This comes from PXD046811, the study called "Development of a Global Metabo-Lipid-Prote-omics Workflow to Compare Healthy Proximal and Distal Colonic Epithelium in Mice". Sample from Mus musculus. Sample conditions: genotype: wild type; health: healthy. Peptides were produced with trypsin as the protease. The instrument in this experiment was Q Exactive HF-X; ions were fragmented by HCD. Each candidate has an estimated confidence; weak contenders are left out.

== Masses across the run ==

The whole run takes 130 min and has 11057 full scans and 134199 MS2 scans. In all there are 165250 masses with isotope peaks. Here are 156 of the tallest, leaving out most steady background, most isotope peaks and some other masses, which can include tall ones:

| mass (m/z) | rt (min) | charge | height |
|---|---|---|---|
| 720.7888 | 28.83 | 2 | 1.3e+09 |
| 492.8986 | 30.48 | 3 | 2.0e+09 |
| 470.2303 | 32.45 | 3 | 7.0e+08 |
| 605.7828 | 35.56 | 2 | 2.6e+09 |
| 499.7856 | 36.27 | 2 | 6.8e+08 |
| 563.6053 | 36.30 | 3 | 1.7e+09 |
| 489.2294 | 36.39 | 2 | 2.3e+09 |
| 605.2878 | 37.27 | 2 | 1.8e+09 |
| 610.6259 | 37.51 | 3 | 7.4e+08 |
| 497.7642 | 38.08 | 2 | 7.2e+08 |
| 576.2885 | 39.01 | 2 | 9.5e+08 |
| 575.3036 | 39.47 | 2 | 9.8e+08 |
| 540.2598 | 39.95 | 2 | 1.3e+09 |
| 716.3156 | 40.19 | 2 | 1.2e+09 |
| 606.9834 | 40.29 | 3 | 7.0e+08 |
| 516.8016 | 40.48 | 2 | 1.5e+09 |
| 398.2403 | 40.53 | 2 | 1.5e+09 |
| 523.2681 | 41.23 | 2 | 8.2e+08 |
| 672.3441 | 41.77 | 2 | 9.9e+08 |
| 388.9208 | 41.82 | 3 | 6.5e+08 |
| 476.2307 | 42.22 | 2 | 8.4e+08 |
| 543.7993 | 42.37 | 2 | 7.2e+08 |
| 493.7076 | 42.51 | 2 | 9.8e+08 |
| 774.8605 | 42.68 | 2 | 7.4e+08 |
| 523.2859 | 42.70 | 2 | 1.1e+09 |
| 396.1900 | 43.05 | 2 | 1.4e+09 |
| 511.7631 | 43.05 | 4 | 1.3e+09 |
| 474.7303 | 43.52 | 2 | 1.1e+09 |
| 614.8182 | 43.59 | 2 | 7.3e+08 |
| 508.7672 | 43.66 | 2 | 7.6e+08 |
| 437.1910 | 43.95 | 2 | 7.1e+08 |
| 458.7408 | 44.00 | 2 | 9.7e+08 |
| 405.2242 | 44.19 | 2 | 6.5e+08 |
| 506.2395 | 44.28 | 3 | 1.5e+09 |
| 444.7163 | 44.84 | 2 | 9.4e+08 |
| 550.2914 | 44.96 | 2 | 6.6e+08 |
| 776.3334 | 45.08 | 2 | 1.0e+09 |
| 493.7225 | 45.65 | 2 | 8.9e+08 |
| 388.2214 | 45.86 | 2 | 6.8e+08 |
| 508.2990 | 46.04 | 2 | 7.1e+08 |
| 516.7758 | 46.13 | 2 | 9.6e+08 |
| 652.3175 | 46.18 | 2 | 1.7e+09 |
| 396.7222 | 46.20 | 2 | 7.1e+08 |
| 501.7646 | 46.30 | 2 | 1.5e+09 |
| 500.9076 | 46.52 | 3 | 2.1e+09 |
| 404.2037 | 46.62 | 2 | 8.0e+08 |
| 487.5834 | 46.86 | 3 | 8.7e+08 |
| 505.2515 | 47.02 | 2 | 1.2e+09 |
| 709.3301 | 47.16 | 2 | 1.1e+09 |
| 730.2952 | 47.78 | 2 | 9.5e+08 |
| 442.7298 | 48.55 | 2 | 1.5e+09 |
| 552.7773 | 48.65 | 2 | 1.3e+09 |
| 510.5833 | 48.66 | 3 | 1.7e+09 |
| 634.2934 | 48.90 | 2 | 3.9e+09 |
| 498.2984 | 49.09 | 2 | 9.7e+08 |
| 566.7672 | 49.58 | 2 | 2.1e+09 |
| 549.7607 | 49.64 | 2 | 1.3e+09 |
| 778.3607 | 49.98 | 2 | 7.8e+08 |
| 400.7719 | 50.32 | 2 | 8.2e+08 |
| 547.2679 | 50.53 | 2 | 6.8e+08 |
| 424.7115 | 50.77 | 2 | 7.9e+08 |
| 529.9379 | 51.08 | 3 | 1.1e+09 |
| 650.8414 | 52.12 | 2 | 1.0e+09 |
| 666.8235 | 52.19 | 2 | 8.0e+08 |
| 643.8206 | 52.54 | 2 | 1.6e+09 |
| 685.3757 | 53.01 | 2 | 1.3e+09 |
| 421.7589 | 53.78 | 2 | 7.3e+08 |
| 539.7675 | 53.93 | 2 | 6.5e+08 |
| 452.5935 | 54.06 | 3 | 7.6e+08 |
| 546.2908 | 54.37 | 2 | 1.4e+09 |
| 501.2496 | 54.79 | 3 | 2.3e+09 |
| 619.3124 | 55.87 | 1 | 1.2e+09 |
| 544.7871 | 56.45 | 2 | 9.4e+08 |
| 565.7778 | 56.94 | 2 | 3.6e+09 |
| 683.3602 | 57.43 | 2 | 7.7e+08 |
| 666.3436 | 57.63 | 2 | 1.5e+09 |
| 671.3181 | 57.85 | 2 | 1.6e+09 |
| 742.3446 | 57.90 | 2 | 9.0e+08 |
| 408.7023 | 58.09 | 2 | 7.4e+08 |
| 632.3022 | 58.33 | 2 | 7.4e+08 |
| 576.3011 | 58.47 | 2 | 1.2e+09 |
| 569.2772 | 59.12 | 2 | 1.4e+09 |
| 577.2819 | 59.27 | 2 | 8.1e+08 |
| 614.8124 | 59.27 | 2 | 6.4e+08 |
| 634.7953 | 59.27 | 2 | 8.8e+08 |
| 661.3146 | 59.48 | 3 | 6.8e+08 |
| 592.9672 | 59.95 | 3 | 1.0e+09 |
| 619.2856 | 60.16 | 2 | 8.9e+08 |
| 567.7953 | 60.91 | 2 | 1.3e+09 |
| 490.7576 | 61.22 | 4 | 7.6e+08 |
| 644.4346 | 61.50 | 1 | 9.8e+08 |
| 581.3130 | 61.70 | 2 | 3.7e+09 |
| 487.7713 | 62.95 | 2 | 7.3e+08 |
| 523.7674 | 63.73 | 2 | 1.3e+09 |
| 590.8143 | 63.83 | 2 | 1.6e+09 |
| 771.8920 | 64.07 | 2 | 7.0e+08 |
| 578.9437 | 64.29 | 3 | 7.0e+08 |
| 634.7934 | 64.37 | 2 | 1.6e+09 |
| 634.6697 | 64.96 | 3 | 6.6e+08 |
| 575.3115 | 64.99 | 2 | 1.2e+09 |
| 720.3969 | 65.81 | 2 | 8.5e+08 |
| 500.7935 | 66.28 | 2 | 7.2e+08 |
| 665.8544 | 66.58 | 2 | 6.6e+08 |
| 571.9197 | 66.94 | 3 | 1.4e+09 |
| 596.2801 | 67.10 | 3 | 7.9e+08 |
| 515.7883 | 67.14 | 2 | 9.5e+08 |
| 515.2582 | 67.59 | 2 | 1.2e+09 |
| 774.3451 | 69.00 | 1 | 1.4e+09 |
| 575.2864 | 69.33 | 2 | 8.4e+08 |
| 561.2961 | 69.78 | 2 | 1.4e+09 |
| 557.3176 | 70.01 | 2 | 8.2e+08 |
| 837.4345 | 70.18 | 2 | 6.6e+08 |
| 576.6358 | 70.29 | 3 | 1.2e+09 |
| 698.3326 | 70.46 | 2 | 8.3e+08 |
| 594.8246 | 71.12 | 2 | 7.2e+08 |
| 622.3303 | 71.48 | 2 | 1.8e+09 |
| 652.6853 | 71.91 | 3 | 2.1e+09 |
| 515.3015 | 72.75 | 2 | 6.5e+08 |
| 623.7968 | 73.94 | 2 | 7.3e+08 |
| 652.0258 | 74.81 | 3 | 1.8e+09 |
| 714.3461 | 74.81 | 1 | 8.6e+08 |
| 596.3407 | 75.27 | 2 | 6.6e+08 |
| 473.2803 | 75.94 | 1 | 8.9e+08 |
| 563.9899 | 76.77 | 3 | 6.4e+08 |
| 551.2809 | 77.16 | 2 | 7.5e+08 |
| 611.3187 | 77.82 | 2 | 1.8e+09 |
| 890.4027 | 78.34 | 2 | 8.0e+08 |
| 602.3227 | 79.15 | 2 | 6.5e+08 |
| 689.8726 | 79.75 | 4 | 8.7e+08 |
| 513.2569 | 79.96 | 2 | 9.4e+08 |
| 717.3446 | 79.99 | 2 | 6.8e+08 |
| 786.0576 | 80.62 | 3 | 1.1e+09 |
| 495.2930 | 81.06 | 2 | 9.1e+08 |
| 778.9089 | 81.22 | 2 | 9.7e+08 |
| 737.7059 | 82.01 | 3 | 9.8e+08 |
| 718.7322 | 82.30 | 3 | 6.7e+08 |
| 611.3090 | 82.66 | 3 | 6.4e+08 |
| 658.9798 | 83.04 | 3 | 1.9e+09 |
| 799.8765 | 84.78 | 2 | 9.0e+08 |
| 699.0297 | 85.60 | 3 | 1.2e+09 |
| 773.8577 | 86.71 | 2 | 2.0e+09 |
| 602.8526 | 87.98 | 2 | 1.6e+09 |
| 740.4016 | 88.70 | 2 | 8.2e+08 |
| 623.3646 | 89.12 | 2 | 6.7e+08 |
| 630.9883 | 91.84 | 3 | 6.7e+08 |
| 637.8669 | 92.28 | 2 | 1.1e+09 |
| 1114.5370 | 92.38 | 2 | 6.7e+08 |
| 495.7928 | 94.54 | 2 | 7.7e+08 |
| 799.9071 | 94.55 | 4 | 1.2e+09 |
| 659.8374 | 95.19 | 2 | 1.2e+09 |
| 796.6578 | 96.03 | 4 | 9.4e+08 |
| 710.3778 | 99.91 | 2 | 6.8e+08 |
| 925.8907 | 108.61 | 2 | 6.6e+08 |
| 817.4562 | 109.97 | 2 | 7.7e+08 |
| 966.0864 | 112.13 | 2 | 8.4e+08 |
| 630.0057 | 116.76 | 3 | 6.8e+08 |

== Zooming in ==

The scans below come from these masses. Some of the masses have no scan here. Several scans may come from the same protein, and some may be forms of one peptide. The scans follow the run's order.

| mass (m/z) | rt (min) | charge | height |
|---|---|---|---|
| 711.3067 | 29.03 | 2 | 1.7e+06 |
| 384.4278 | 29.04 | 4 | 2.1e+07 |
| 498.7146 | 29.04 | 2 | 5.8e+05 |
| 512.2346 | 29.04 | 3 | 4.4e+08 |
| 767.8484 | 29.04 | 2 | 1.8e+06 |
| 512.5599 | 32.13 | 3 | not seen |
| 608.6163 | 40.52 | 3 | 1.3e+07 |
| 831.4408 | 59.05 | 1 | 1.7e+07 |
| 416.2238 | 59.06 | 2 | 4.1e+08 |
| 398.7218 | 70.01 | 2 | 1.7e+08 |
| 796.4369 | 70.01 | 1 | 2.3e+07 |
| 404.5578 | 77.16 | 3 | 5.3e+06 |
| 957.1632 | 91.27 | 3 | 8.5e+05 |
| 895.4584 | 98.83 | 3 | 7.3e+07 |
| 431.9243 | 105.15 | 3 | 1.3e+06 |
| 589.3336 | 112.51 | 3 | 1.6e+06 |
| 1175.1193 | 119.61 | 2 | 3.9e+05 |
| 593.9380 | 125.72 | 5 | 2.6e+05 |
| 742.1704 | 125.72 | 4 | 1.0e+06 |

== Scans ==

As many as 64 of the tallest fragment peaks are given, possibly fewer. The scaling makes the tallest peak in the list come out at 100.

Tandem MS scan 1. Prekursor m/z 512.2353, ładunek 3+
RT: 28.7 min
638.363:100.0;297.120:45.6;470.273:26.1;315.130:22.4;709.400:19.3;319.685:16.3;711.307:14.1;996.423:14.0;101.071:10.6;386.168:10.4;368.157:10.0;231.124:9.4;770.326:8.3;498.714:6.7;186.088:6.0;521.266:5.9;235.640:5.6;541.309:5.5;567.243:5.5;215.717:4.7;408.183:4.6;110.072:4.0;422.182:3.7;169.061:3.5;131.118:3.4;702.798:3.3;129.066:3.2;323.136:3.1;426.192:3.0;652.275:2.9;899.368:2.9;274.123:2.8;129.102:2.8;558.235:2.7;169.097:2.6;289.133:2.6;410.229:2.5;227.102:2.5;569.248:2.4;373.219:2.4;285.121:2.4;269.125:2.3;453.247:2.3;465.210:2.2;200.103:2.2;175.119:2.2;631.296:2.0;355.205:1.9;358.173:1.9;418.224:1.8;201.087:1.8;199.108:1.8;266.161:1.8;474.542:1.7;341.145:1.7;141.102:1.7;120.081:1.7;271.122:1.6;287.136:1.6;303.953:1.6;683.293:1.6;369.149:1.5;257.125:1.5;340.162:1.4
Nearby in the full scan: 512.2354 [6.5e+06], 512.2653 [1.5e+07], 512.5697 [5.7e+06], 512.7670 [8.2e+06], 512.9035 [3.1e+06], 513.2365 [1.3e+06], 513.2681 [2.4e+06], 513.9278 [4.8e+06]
Top hit: IC(cam)KHPESNFC(cam)SR (confidence 99%)
Source protein: Alcohol dehydrogenase 1 (Adh1, P00329)
Peaks accounted for: Imm-H = 110.072, Imm-F = 120.081, y1 = 175.119, b2 = 274.123, y3 = 422.182, y11³⁺ = 474.542, y8²⁺ = 498.714, b4-H2O = 521.266, y9-H2O²⁺ = 558.235, y9²⁺ = 567.243, y4 = 569.248, y10²⁺ = 631.296, y5 = 683.293, y11-NH3²⁺ = 702.798, y11²⁺ = 711.307, y6 = 770.326, y7 = 899.368, y8 = 996.423
Likely interfering peptide: EGQAPAPPTR (2+), giving b3 = 315.130, y3 = 373.219, b4 = 386.168, y4 = 470.273, y5 = 541.309, y6 = 638.363, y7 = 709.400

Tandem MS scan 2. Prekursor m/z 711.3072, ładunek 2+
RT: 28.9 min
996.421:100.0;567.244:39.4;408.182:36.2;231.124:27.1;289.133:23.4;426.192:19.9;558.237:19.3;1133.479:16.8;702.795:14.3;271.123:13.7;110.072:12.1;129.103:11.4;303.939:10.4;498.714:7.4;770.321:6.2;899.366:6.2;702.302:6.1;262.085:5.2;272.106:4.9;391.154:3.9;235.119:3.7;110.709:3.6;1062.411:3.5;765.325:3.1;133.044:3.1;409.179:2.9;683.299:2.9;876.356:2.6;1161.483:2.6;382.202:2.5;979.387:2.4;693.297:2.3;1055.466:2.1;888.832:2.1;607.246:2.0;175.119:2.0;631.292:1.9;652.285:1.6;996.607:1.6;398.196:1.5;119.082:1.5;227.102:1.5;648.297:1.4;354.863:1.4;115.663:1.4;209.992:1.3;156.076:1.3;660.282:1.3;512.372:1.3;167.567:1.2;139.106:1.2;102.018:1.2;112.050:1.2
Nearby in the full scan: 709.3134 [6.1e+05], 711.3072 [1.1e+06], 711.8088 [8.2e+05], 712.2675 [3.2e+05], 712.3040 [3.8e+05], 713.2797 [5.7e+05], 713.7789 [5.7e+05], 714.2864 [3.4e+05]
Compared with scan 1, the neutral mass is about 113.08 Da lighter. The two peak together, so the shorter may have broken off the longer in the ion source. Recurring here: that scan's y1, y5, y6, y7, y8, y8²⁺, y9²⁺ and y10²⁺.
Top hit: C(cam)KHPESNFC(cam)SR (confidence 99%)
Source protein: Alcohol dehydrogenase 1 (Adh1, P00329)
Peaks accounted for: Imm-H = 110.072, a1 = 133.044, y1 = 175.119, int PE = 227.102, int HP = 235.119, b2-H2O = 271.123, b2-NH3 = 272.106, b2 = 289.133, a3 = 398.196, b3-H2O = 408.182, b3 = 426.192, y8²⁺ = 498.714, y9-H2O²⁺ = 558.237, y9²⁺ = 567.244, y10²⁺ = 631.292, b5 = 652.285, y5 = 683.299, parent-H2O²⁺ = 702.302, parent-NH3²⁺ = 702.795, y6 = 770.321, y7 = 899.366, y8-NH3 = 979.387, y8 = 996.421, y9 = 1133.479

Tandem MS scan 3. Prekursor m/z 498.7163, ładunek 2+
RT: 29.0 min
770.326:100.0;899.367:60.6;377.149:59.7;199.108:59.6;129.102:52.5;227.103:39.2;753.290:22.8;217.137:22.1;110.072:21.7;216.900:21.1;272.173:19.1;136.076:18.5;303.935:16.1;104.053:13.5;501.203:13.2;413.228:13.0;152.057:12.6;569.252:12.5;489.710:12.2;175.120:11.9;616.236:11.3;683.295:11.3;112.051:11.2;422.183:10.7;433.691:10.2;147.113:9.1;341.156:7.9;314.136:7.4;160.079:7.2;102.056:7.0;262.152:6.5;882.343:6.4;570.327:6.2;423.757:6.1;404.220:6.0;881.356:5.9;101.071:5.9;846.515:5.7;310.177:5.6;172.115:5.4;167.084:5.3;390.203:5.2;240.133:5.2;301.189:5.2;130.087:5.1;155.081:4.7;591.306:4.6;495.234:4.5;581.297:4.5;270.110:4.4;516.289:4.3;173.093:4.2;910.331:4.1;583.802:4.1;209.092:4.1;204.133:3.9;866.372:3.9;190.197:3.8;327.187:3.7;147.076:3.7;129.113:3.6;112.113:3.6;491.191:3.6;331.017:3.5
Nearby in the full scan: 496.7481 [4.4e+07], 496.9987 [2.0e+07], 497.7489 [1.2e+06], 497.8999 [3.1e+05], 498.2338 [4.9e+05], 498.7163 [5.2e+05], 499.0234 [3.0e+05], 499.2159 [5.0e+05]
Against scan 2, the neutral mass is about 425.18 Da lighter. The two peak together, so the shorter may have broken off the longer in the ion source. Recurring here: scan 2's y1, y5, y6 and y7. Shifted by that mass: scan 2's b5 to 227.103 (b2 here).
Top hit: PESNFC(cam)SR (confidence 99%)
Source protein: Alcohol dehydrogenase 1 (Adh1, P00329)
Peaks accounted for: Imm-E = 102.056, Imm-R = 129.113, y1 = 175.120, a2 = 199.108, b2-H2O = 209.092, b2 = 227.103, y2 = 262.152, b3 = 314.136, y3 = 422.183, parent-H2O²⁺ = 489.710, y4 = 569.252, y5 = 683.295, y6 = 770.326, y7-H2O = 881.356, y7-NH3 = 882.343, y7 = 899.367

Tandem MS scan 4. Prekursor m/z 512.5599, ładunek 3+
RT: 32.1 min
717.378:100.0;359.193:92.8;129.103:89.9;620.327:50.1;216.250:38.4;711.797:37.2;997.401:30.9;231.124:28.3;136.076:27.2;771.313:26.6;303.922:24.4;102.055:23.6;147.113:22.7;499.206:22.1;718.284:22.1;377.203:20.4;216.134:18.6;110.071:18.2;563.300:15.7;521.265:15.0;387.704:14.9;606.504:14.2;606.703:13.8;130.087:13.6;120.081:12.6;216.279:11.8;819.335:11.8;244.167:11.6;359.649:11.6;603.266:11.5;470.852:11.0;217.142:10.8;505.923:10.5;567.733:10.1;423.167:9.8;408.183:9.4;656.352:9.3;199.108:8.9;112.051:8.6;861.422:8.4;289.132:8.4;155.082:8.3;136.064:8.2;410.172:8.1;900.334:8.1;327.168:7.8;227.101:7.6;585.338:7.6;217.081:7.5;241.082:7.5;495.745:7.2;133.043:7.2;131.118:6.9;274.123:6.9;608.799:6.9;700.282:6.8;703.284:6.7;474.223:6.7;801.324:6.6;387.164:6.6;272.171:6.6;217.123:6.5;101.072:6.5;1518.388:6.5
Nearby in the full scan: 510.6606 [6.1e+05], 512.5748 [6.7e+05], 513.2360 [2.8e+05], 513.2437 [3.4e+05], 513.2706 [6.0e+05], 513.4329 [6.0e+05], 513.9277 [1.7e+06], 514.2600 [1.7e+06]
Compared with scan 1, the neutral mass is about 0.97 Da heavier. Shared peaks include scan 1's b2. Shifted by that mass, divided by the ion's charge: that scan's y6 to 771.313, y8 to 997.401, y8²⁺ to 499.206, y9²⁺ to 567.733, y11²⁺ to 711.797.
Top hit: IC(cam)KHPESN(deam)FC(cam)SR (confidence 90%)
Source protein: Alcohol dehydrogenase 1 (Adh1, P00329)
Peaks accounted for: Imm-E = 102.055, Imm-H = 110.071, Imm-F = 120.081, Imm-C(cam) = 133.043, b2 = 274.123, y8²⁺ = 499.206, b4-H2O = 521.265, y9²⁺ = 567.733, y11-NH3²⁺ = 703.284, y11²⁺ = 711.797, y6 = 771.313, y8 = 997.401

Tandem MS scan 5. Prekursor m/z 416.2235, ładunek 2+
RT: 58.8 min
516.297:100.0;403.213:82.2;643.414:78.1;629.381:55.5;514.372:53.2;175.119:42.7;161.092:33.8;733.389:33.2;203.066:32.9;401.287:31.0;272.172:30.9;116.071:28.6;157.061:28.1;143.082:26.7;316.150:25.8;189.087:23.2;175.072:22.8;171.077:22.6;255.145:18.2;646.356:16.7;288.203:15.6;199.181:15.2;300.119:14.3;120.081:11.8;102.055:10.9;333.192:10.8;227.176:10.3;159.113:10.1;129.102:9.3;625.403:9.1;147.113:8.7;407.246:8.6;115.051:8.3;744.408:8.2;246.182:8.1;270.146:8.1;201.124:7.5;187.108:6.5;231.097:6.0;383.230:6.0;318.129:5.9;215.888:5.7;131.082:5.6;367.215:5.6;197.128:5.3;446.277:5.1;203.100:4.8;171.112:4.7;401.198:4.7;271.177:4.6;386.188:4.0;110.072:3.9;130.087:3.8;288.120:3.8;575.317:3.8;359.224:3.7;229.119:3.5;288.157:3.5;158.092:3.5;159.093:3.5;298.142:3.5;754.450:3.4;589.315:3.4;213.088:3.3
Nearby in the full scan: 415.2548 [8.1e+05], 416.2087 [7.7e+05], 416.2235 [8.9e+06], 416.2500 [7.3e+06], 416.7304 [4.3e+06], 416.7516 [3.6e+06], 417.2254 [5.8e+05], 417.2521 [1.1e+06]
Top hit: SDLLMPR (confidence 99%)
Source protein: Alcohol dehydrogenase 1 (Adh1, P00329)
Peaks accounted for: y1-NH3 = 158.092, a2 = 175.072, y1 = 175.119, int LL-CO = 199.181, int DL-CO = 201.124, b2 = 203.066, int LL = 227.176, int DL = 229.119, y2-NH3 = 255.145, y2 = 272.172, a3 = 288.157, b3-H2O = 298.142, b3 = 316.150, y3-NH3 = 386.188, y3 = 403.213, y4 = 516.297, y5 = 629.381, y6 = 744.408

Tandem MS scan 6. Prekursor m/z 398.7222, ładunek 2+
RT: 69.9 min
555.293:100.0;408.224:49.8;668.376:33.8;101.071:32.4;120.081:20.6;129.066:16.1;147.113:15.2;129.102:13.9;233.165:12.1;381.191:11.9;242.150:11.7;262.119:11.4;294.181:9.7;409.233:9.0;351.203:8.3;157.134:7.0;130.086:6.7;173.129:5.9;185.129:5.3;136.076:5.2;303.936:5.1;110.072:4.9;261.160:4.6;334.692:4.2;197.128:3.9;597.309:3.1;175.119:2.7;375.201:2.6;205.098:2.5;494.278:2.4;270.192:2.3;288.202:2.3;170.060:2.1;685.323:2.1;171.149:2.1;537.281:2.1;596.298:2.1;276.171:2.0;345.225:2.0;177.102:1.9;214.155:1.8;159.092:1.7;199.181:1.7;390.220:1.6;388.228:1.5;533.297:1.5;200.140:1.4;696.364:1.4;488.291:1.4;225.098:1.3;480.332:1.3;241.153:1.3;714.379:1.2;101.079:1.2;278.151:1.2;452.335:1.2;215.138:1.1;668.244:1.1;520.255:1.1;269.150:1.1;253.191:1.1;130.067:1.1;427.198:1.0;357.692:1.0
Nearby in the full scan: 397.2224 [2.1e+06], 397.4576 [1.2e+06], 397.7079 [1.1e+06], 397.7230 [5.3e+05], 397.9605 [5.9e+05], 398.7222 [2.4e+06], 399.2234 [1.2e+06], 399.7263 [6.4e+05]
Top hit: GAIFGGFK (confidence 99%)
Source protein: Alcohol dehydrogenase 1 (Adh1, P00329)
Peaks accounted for: a2 = 101.071, Imm-F = 120.081, b2 = 129.066, y1-H2O = 129.102, y1-NH3 = 130.086, y1 = 147.113, int AI-CO = 157.134, int FG-CO = 177.102, int AI = 185.129, int FG = 205.098, a3 = 214.155, int IF-CO = 233.165, b3 = 242.150, int IF = 261.160, int FGG = 262.119, y2-H2O = 276.171, y5²⁺ = 278.151, y2 = 294.181, y6²⁺ = 334.692, y3 = 351.203, int IFGG = 375.201, y4 = 408.224, y5 = 555.293, y6 = 668.376

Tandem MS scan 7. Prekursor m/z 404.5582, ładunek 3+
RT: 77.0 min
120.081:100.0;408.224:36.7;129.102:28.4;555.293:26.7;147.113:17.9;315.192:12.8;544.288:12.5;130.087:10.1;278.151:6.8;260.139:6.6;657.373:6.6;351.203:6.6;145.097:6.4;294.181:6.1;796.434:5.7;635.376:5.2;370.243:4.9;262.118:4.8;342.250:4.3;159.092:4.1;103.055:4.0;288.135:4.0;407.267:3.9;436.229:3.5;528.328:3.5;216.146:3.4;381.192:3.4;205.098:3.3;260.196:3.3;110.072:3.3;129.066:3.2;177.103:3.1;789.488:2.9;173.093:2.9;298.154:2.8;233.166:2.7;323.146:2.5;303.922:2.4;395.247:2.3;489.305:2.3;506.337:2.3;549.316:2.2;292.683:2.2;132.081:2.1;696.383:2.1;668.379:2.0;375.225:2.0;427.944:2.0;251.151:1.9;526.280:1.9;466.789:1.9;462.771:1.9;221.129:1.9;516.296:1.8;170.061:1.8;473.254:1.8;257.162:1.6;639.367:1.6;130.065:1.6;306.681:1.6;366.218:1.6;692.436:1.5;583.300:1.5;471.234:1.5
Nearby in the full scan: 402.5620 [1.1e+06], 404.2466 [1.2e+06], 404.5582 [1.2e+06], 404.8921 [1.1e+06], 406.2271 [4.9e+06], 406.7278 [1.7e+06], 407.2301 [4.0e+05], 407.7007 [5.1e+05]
Relative to scan 6, this peptide measures about 415.22 Da heavier. Recurring here: scan 6's y1, y2, y3, y4, y5, y5²⁺ and y6. Shifted by that mass: scan 6's b2 to 544.288 (b5 here), b3 to 657.373 (b6 here).
Top hit: TWKGAIFGGFK (confidence 99%)
Source protein: Alcohol dehydrogenase 1 (Adh1, P00329)
Peaks accounted for: Imm-F = 120.081, int GA = 129.066, y1-H2O = 129.102, y1-NH3 = 130.087, y1 = 147.113, Imm-W = 159.092, int FG-CO = 177.103, int FG = 205.098, int KGA = 257.162, a2 = 260.139, int FGG = 262.118, y5²⁺ = 278.151, b2 = 288.135, y2 = 294.181, y3 = 351.203, int KGAI = 370.243, y4 = 408.224, y9²⁺ = 462.771, b4 = 473.254, a5 = 516.296, b5-H2O = 526.280, b5 = 544.288, y5 = 555.293, b6-H2O = 639.367, b6 = 657.373, y6 = 668.379, y8 = 796.434

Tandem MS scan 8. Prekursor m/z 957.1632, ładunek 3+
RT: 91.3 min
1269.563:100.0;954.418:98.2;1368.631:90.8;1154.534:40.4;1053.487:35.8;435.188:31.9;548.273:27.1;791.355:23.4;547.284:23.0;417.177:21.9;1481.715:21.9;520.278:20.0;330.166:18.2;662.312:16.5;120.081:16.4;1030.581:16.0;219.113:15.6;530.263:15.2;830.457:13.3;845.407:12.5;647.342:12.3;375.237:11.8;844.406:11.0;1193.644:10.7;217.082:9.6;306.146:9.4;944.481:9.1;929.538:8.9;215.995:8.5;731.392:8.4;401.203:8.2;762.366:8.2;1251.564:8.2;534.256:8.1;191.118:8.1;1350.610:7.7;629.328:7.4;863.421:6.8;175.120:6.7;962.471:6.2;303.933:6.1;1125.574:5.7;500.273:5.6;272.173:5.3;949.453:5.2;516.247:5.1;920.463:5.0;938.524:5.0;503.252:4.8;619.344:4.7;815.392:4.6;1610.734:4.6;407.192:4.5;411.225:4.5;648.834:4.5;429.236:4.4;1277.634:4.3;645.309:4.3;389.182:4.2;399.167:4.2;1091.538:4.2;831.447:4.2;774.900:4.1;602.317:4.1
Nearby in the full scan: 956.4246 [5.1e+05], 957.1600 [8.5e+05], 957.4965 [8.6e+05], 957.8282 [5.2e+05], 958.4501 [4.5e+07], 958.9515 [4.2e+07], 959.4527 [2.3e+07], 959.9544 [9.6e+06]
Top hit: GKQIHNFISTSTFSQYTVVDDIAVAK (confidence 90%)
Source protein: Alcohol dehydrogenase 1 (Adh1, P00329)
Peaks accounted for: Imm-F = 120.081, b12-H2O²⁺ = 648.834, y7 = 731.392, b14²⁺ = 774.900, y8 = 830.457, b16²⁺ = 920.463, y9 = 929.538, b8 = 938.524, b17-NH3²⁺ = 962.471, y10 = 1030.581, y11 = 1193.644

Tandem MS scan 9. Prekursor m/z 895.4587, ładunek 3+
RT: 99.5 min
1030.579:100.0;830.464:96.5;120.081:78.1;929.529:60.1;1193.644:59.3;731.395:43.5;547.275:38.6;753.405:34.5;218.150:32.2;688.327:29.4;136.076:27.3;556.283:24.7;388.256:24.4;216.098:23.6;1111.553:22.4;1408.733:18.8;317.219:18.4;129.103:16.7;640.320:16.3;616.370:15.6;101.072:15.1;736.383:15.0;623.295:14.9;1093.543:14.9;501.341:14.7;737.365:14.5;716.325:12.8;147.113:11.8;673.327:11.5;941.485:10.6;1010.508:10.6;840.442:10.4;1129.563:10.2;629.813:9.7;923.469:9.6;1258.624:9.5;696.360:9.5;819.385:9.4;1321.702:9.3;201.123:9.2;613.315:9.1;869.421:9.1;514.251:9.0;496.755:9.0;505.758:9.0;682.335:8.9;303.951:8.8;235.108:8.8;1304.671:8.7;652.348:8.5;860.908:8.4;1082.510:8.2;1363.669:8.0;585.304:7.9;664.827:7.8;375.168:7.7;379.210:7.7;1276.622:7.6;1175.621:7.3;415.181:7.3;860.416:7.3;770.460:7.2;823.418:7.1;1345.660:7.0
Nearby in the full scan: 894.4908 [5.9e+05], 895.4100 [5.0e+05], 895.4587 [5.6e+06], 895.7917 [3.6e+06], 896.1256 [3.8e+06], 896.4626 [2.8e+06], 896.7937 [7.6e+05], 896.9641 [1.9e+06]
Against scan 8, this peptide measures about 185.11 Da lighter. The peaks in common include scan 8's y7, y8, y9, y10 and y11. Moved by the same mass, divided by the ion's charge: scan 8's b8 to 753.405 (b6 here), b14²⁺ to 682.335 (b12²⁺ here).
Top hit: QIHNFISTSTFSQYTVVDDIAVAK (confidence 99%)
Source protein: Alcohol dehydrogenase 1 (Adh1, P00329)
Peaks accounted for: a1 = 101.072, Imm-F = 120.081, y1-H2O = 129.103, Imm-Y = 136.076, y1 = 147.113, y2-NH3 = 201.123, int SQ = 216.098, y2 = 218.150, int FS = 235.108, y3 = 317.219, b3 = 379.210, y4 = 388.256, int DDIA = 415.181, y5 = 501.341, b9-H2O²⁺ = 505.758, b10-H2O²⁺ = 556.283, y6 = 616.370, b5-NH3 = 623.295, b11-H2O²⁺ = 629.813, b5 = 640.320, y12-H2O²⁺ = 652.348, b12-H2O²⁺ = 673.327, b12²⁺ = 682.335, y13-NH3²⁺ = 696.360, y7 = 731.395, b6-NH3 = 736.383, b13-H2O²⁺ = 737.365, b6 = 753.405, b14-NH3²⁺ = 819.385, b7-NH3 = 823.418, y8 = 830.464, b7 = 840.442, b15-H2O²⁺ = 869.421, b8-H2O = 923.469, y9 = 929.529, b8 = 941.485, b9-H2O = 1010.508, y10 = 1030.579, b10-H2O = 1111.553, b10 = 1129.563, y11 = 1193.644, b11-H2O = 1258.624, b11 = 1276.622, y12-NH3 = 1304.671, y12 = 1321.702, b12-H2O = 1345.660, b12 = 1363.669, y13 = 1408.733

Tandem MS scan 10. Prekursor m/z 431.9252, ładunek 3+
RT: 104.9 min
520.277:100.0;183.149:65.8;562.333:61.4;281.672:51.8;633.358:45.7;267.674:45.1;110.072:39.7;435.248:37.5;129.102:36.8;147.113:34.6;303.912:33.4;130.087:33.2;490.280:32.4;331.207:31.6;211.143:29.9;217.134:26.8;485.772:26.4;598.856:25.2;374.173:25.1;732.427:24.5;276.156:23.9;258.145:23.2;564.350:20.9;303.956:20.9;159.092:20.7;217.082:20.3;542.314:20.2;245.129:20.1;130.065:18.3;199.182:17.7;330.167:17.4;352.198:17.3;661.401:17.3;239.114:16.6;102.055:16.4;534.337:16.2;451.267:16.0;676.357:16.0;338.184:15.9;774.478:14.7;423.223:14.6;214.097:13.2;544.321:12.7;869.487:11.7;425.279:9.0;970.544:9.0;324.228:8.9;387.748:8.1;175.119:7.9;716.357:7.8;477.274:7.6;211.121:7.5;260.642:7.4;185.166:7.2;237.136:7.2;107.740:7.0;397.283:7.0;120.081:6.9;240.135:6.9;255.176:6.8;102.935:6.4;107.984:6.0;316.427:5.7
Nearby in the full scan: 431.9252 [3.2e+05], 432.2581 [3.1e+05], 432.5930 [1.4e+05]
Top hit: PLITHVLPFEK (confidence 99%)
Source protein: Alcohol dehydrogenase 1 (Adh1, P00329)
Peaks accounted for: Imm-E = 102.055, Imm-H = 110.072, Imm-F = 120.081, y1-H2O = 129.102, y1-NH3 = 130.087, y1 = 147.113, a2 = 183.149, int TH-CO = 211.121, b2 = 211.143, int PF-CO = 217.134, int HV = 237.136, int TH = 239.114, int PF = 245.129, y2-H2O = 258.145, y4²⁺ = 260.642, y2 = 276.156, b5²⁺ = 281.672, b3 = 324.228, b6²⁺ = 331.207, int THV = 338.184, int ITH = 352.198, int PFE = 374.173, b7²⁺ = 387.748, a4 = 397.283, y3 = 423.223, b4 = 425.279, y7²⁺ = 435.248, int ITHV = 451.267, y8²⁺ = 485.772, y4 = 520.277, a5 = 534.337, y9²⁺ = 542.314, b5-H2O = 544.321, b5 = 562.333, y10²⁺ = 598.856, y5 = 633.358, b6 = 661.401, y6 = 732.427, y7 = 869.487, y8 = 970.544

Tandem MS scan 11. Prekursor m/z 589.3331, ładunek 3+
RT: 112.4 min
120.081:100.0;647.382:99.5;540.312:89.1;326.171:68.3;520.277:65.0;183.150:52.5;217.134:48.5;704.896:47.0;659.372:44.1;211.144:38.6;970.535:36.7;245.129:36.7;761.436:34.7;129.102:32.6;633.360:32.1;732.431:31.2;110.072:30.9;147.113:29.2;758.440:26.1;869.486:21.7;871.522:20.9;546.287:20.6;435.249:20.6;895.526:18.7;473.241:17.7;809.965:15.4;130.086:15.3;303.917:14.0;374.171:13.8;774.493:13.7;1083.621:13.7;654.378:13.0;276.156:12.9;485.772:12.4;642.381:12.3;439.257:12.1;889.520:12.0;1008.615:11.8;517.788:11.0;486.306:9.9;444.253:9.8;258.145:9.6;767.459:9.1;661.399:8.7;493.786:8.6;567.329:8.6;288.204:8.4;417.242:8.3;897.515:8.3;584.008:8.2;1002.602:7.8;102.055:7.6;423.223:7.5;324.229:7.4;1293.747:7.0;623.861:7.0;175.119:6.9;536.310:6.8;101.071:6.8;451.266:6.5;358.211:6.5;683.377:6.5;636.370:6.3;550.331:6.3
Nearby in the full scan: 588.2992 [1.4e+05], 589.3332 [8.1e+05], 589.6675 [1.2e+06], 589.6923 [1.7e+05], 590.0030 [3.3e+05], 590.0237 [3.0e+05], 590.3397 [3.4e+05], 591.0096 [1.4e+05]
Against scan 10, this peptide measures about 472.22 Da heavier. The peaks in common include that scan's y3, y4, y5, y6, y7, y7²⁺, y8 and y8²⁺. Shifted by that mass, divided by the ion's charge: that scan's b2 to 683.377 (b6 here), b4 to 897.515 (b8 here), b5²⁺ to 517.788 (b9²⁺ here), b6²⁺ to 567.329 (b10²⁺ here), b7²⁺ to 623.861 (b11²⁺ here).
Top hit: FPLDPLITHVLPFEK (confidence 99%)
Source protein: Alcohol dehydrogenase 1 (Adh1, P00329)
Peaks accounted for: Imm-E = 102.055, Imm-H = 110.072, Imm-F = 120.081, y1-H2O = 129.102, y1-NH3 = 130.086, y1 = 147.113, int PL-CO = 183.150, int PL = 211.144, a2 = 217.134, b2 = 245.129, y2-H2O = 258.145, y2 = 276.156, int PLI = 324.229, int PLD = 326.171, b3 = 358.211, int PFE = 374.171, y3 = 423.223, y7²⁺ = 435.249, int LDPL = 439.257, int ITHV = 451.266, b4 = 473.241, y8²⁺ = 485.772, b9²⁺ = 517.788, y4 = 520.277, int PLDPL = 536.310, y14³⁺ = 540.312, b10²⁺ = 567.329, b11²⁺ = 623.861, y5 = 633.360, y11²⁺ = 647.382, int PLITHV = 661.399, b6 = 683.377, y12²⁺ = 704.896, y6 = 732.431, y13²⁺ = 761.436, y14²⁺ = 809.965, y7 = 869.486, b8 = 897.515, y8 = 970.535, y9 = 1083.621, y11 = 1293.747
Likely interfering peptide: KLPVESIQIVLEELR (3+), giving y1 = 175.119, y2 = 288.204, y4 = 546.287, b6 = 654.378, y5 = 659.372, y6 = 758.440, y7 = 871.522, b8 = 895.526, b9 = 1008.615

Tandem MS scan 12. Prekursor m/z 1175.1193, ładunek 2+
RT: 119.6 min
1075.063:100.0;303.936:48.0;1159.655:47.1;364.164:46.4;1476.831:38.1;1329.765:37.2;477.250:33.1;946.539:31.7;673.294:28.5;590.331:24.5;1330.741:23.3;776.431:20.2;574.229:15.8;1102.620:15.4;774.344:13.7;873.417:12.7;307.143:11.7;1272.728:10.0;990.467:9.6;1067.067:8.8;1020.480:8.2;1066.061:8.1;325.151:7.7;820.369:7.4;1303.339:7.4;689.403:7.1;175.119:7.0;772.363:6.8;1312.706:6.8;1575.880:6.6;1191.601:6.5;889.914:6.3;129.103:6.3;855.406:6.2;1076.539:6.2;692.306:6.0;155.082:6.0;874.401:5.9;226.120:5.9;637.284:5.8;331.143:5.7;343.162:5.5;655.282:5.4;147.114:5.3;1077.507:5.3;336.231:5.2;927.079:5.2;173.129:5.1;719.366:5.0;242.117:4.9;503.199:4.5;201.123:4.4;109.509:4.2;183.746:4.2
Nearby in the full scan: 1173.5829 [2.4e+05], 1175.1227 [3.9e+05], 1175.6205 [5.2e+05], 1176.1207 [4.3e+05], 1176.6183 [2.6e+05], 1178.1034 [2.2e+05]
Top hit: VTPGSTC(cam)AVFGLGGVGLSVIIGC(cam)K (confidence 99%)
Source protein: Alcohol dehydrogenase 1 (Adh1, P00329)
Peaks accounted for: y1-H2O = 129.103, y1 = 147.114, int PG = 155.082, a2 = 173.129, b2 = 201.123, y2 = 307.143, int C(cam)AV = 331.143, int TPGS = 343.162, y3 = 364.164, y4 = 477.250, int PGSTC(cam)A = 574.229, y5 = 590.331, y6 = 689.403, b8 = 774.344, y7 = 776.431, b9-H2O = 855.406, b9 = 873.417, y9 = 946.539, b10 = 1020.480, y22-H2O²⁺ = 1066.061, y22²⁺ = 1075.063, b11 = 1077.507, y11 = 1102.620, y12 = 1159.655, y13 = 1272.728, y14-NH3 = 1312.706, y14 = 1329.765, y15 = 1476.831, y16 = 1575.880

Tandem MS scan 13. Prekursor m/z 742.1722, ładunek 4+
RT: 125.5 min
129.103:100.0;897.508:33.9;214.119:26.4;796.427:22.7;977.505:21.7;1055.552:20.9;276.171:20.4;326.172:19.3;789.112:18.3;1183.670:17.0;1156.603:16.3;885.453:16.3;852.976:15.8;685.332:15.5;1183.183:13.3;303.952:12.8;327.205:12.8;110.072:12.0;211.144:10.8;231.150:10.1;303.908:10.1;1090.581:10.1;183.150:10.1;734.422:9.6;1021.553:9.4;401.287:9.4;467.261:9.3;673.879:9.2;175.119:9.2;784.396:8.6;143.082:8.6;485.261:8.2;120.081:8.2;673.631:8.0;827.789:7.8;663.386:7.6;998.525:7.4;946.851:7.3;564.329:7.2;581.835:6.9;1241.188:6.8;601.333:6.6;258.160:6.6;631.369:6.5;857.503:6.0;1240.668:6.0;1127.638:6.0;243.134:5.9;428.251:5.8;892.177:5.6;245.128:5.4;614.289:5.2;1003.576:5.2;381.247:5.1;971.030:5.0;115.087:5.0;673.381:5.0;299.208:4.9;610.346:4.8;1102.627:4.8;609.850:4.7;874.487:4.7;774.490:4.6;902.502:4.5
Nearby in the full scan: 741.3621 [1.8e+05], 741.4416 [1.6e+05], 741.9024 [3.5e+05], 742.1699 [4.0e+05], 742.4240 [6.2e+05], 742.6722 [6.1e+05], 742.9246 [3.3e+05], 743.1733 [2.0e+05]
Top hit: KFPLDPLITHVLPFEKINEAFDLLR (confidence 99%)
Source protein: Alcohol dehydrogenase 1 (Adh1, P00329)
Peaks accounted for: Imm-H = 110.072, Imm-F = 120.081, y1 = 175.119, b2-H2O = 258.160, b2 = 276.171, int PLD = 326.172, y3 = 401.287, b10²⁺ = 581.835, b5 = 601.333, y10²⁺ = 609.850, y10²⁺ 13C = 610.346, b11²⁺ = 631.369, y5 = 663.386, y23⁴⁺ = 673.381, y23⁴⁺ 13C = 673.631, y23⁴⁺ 13C2 = 673.879, y6 = 734.422, y20³⁺ = 789.112, y13²⁺ = 796.427, y14²⁺ = 852.976, b15²⁺ = 874.487, y23³⁺ = 897.508, y15²⁺ = 902.502, y16²⁺ = 971.030, y8 = 977.505, y17²⁺ = 1021.553, y9 = 1090.581, y20²⁺ = 1183.183, y21²⁺ = 1240.668

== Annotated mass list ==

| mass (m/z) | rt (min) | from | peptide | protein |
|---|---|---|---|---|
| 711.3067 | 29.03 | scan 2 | C(cam)KHPESNFC(cam)SR | Adh1 |
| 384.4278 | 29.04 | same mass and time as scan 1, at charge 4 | IC(cam)KHPESNFC(cam)SR | Adh1 |
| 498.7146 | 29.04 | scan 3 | PESNFC(cam)SR | Adh1 |
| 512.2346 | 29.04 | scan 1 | IC(cam)KHPESNFC(cam)SR | Adh1 |
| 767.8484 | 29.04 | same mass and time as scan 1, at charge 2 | IC(cam)KHPESNFC(cam)SR | Adh1 |
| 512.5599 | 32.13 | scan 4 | IC(cam)KHPESN(deam)FC(cam)SR | Adh1 |
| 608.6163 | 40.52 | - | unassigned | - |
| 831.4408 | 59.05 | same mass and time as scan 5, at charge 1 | SDLLMPR | Adh1 |
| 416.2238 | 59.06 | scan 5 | SDLLMPR | Adh1 |
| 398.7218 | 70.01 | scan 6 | GAIFGGFK | Adh1 |
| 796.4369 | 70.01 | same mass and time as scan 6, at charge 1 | GAIFGGFK | Adh1 |
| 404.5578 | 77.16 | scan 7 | TWKGAIFGGFK | Adh1 |
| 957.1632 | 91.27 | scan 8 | GKQIHNFISTSTFSQYTVVDDIAVAK | Adh1 |
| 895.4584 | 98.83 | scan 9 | QIHNFISTSTFSQYTVVDDIAVAK | Adh1 |
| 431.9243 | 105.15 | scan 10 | PLITHVLPFEK | Adh1 |
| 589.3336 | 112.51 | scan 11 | FPLDPLITHVLPFEK | Adh1 |
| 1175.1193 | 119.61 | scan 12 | VTPGSTC(cam)AVFGLGGVGLSVIIGC(cam)K | Adh1 |
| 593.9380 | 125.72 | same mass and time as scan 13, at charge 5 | KFPLDPLITHVLPFEKINEAFDLLR | Adh1 |
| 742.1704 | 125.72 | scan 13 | KFPLDPLITHVLPFEKINEAFDLLR | Adh1 |

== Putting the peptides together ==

- Scans 1, 2, 3, 4, 5, 6, 7, 8, 9, 10, 11, 12 and 13: 12 peptides of Alcohol dehydrogenase 1 (Adh1, P00329). These scans cover residues 103-121, 135-160, 190-213, 314-324 and 340-364 of its 375 residues.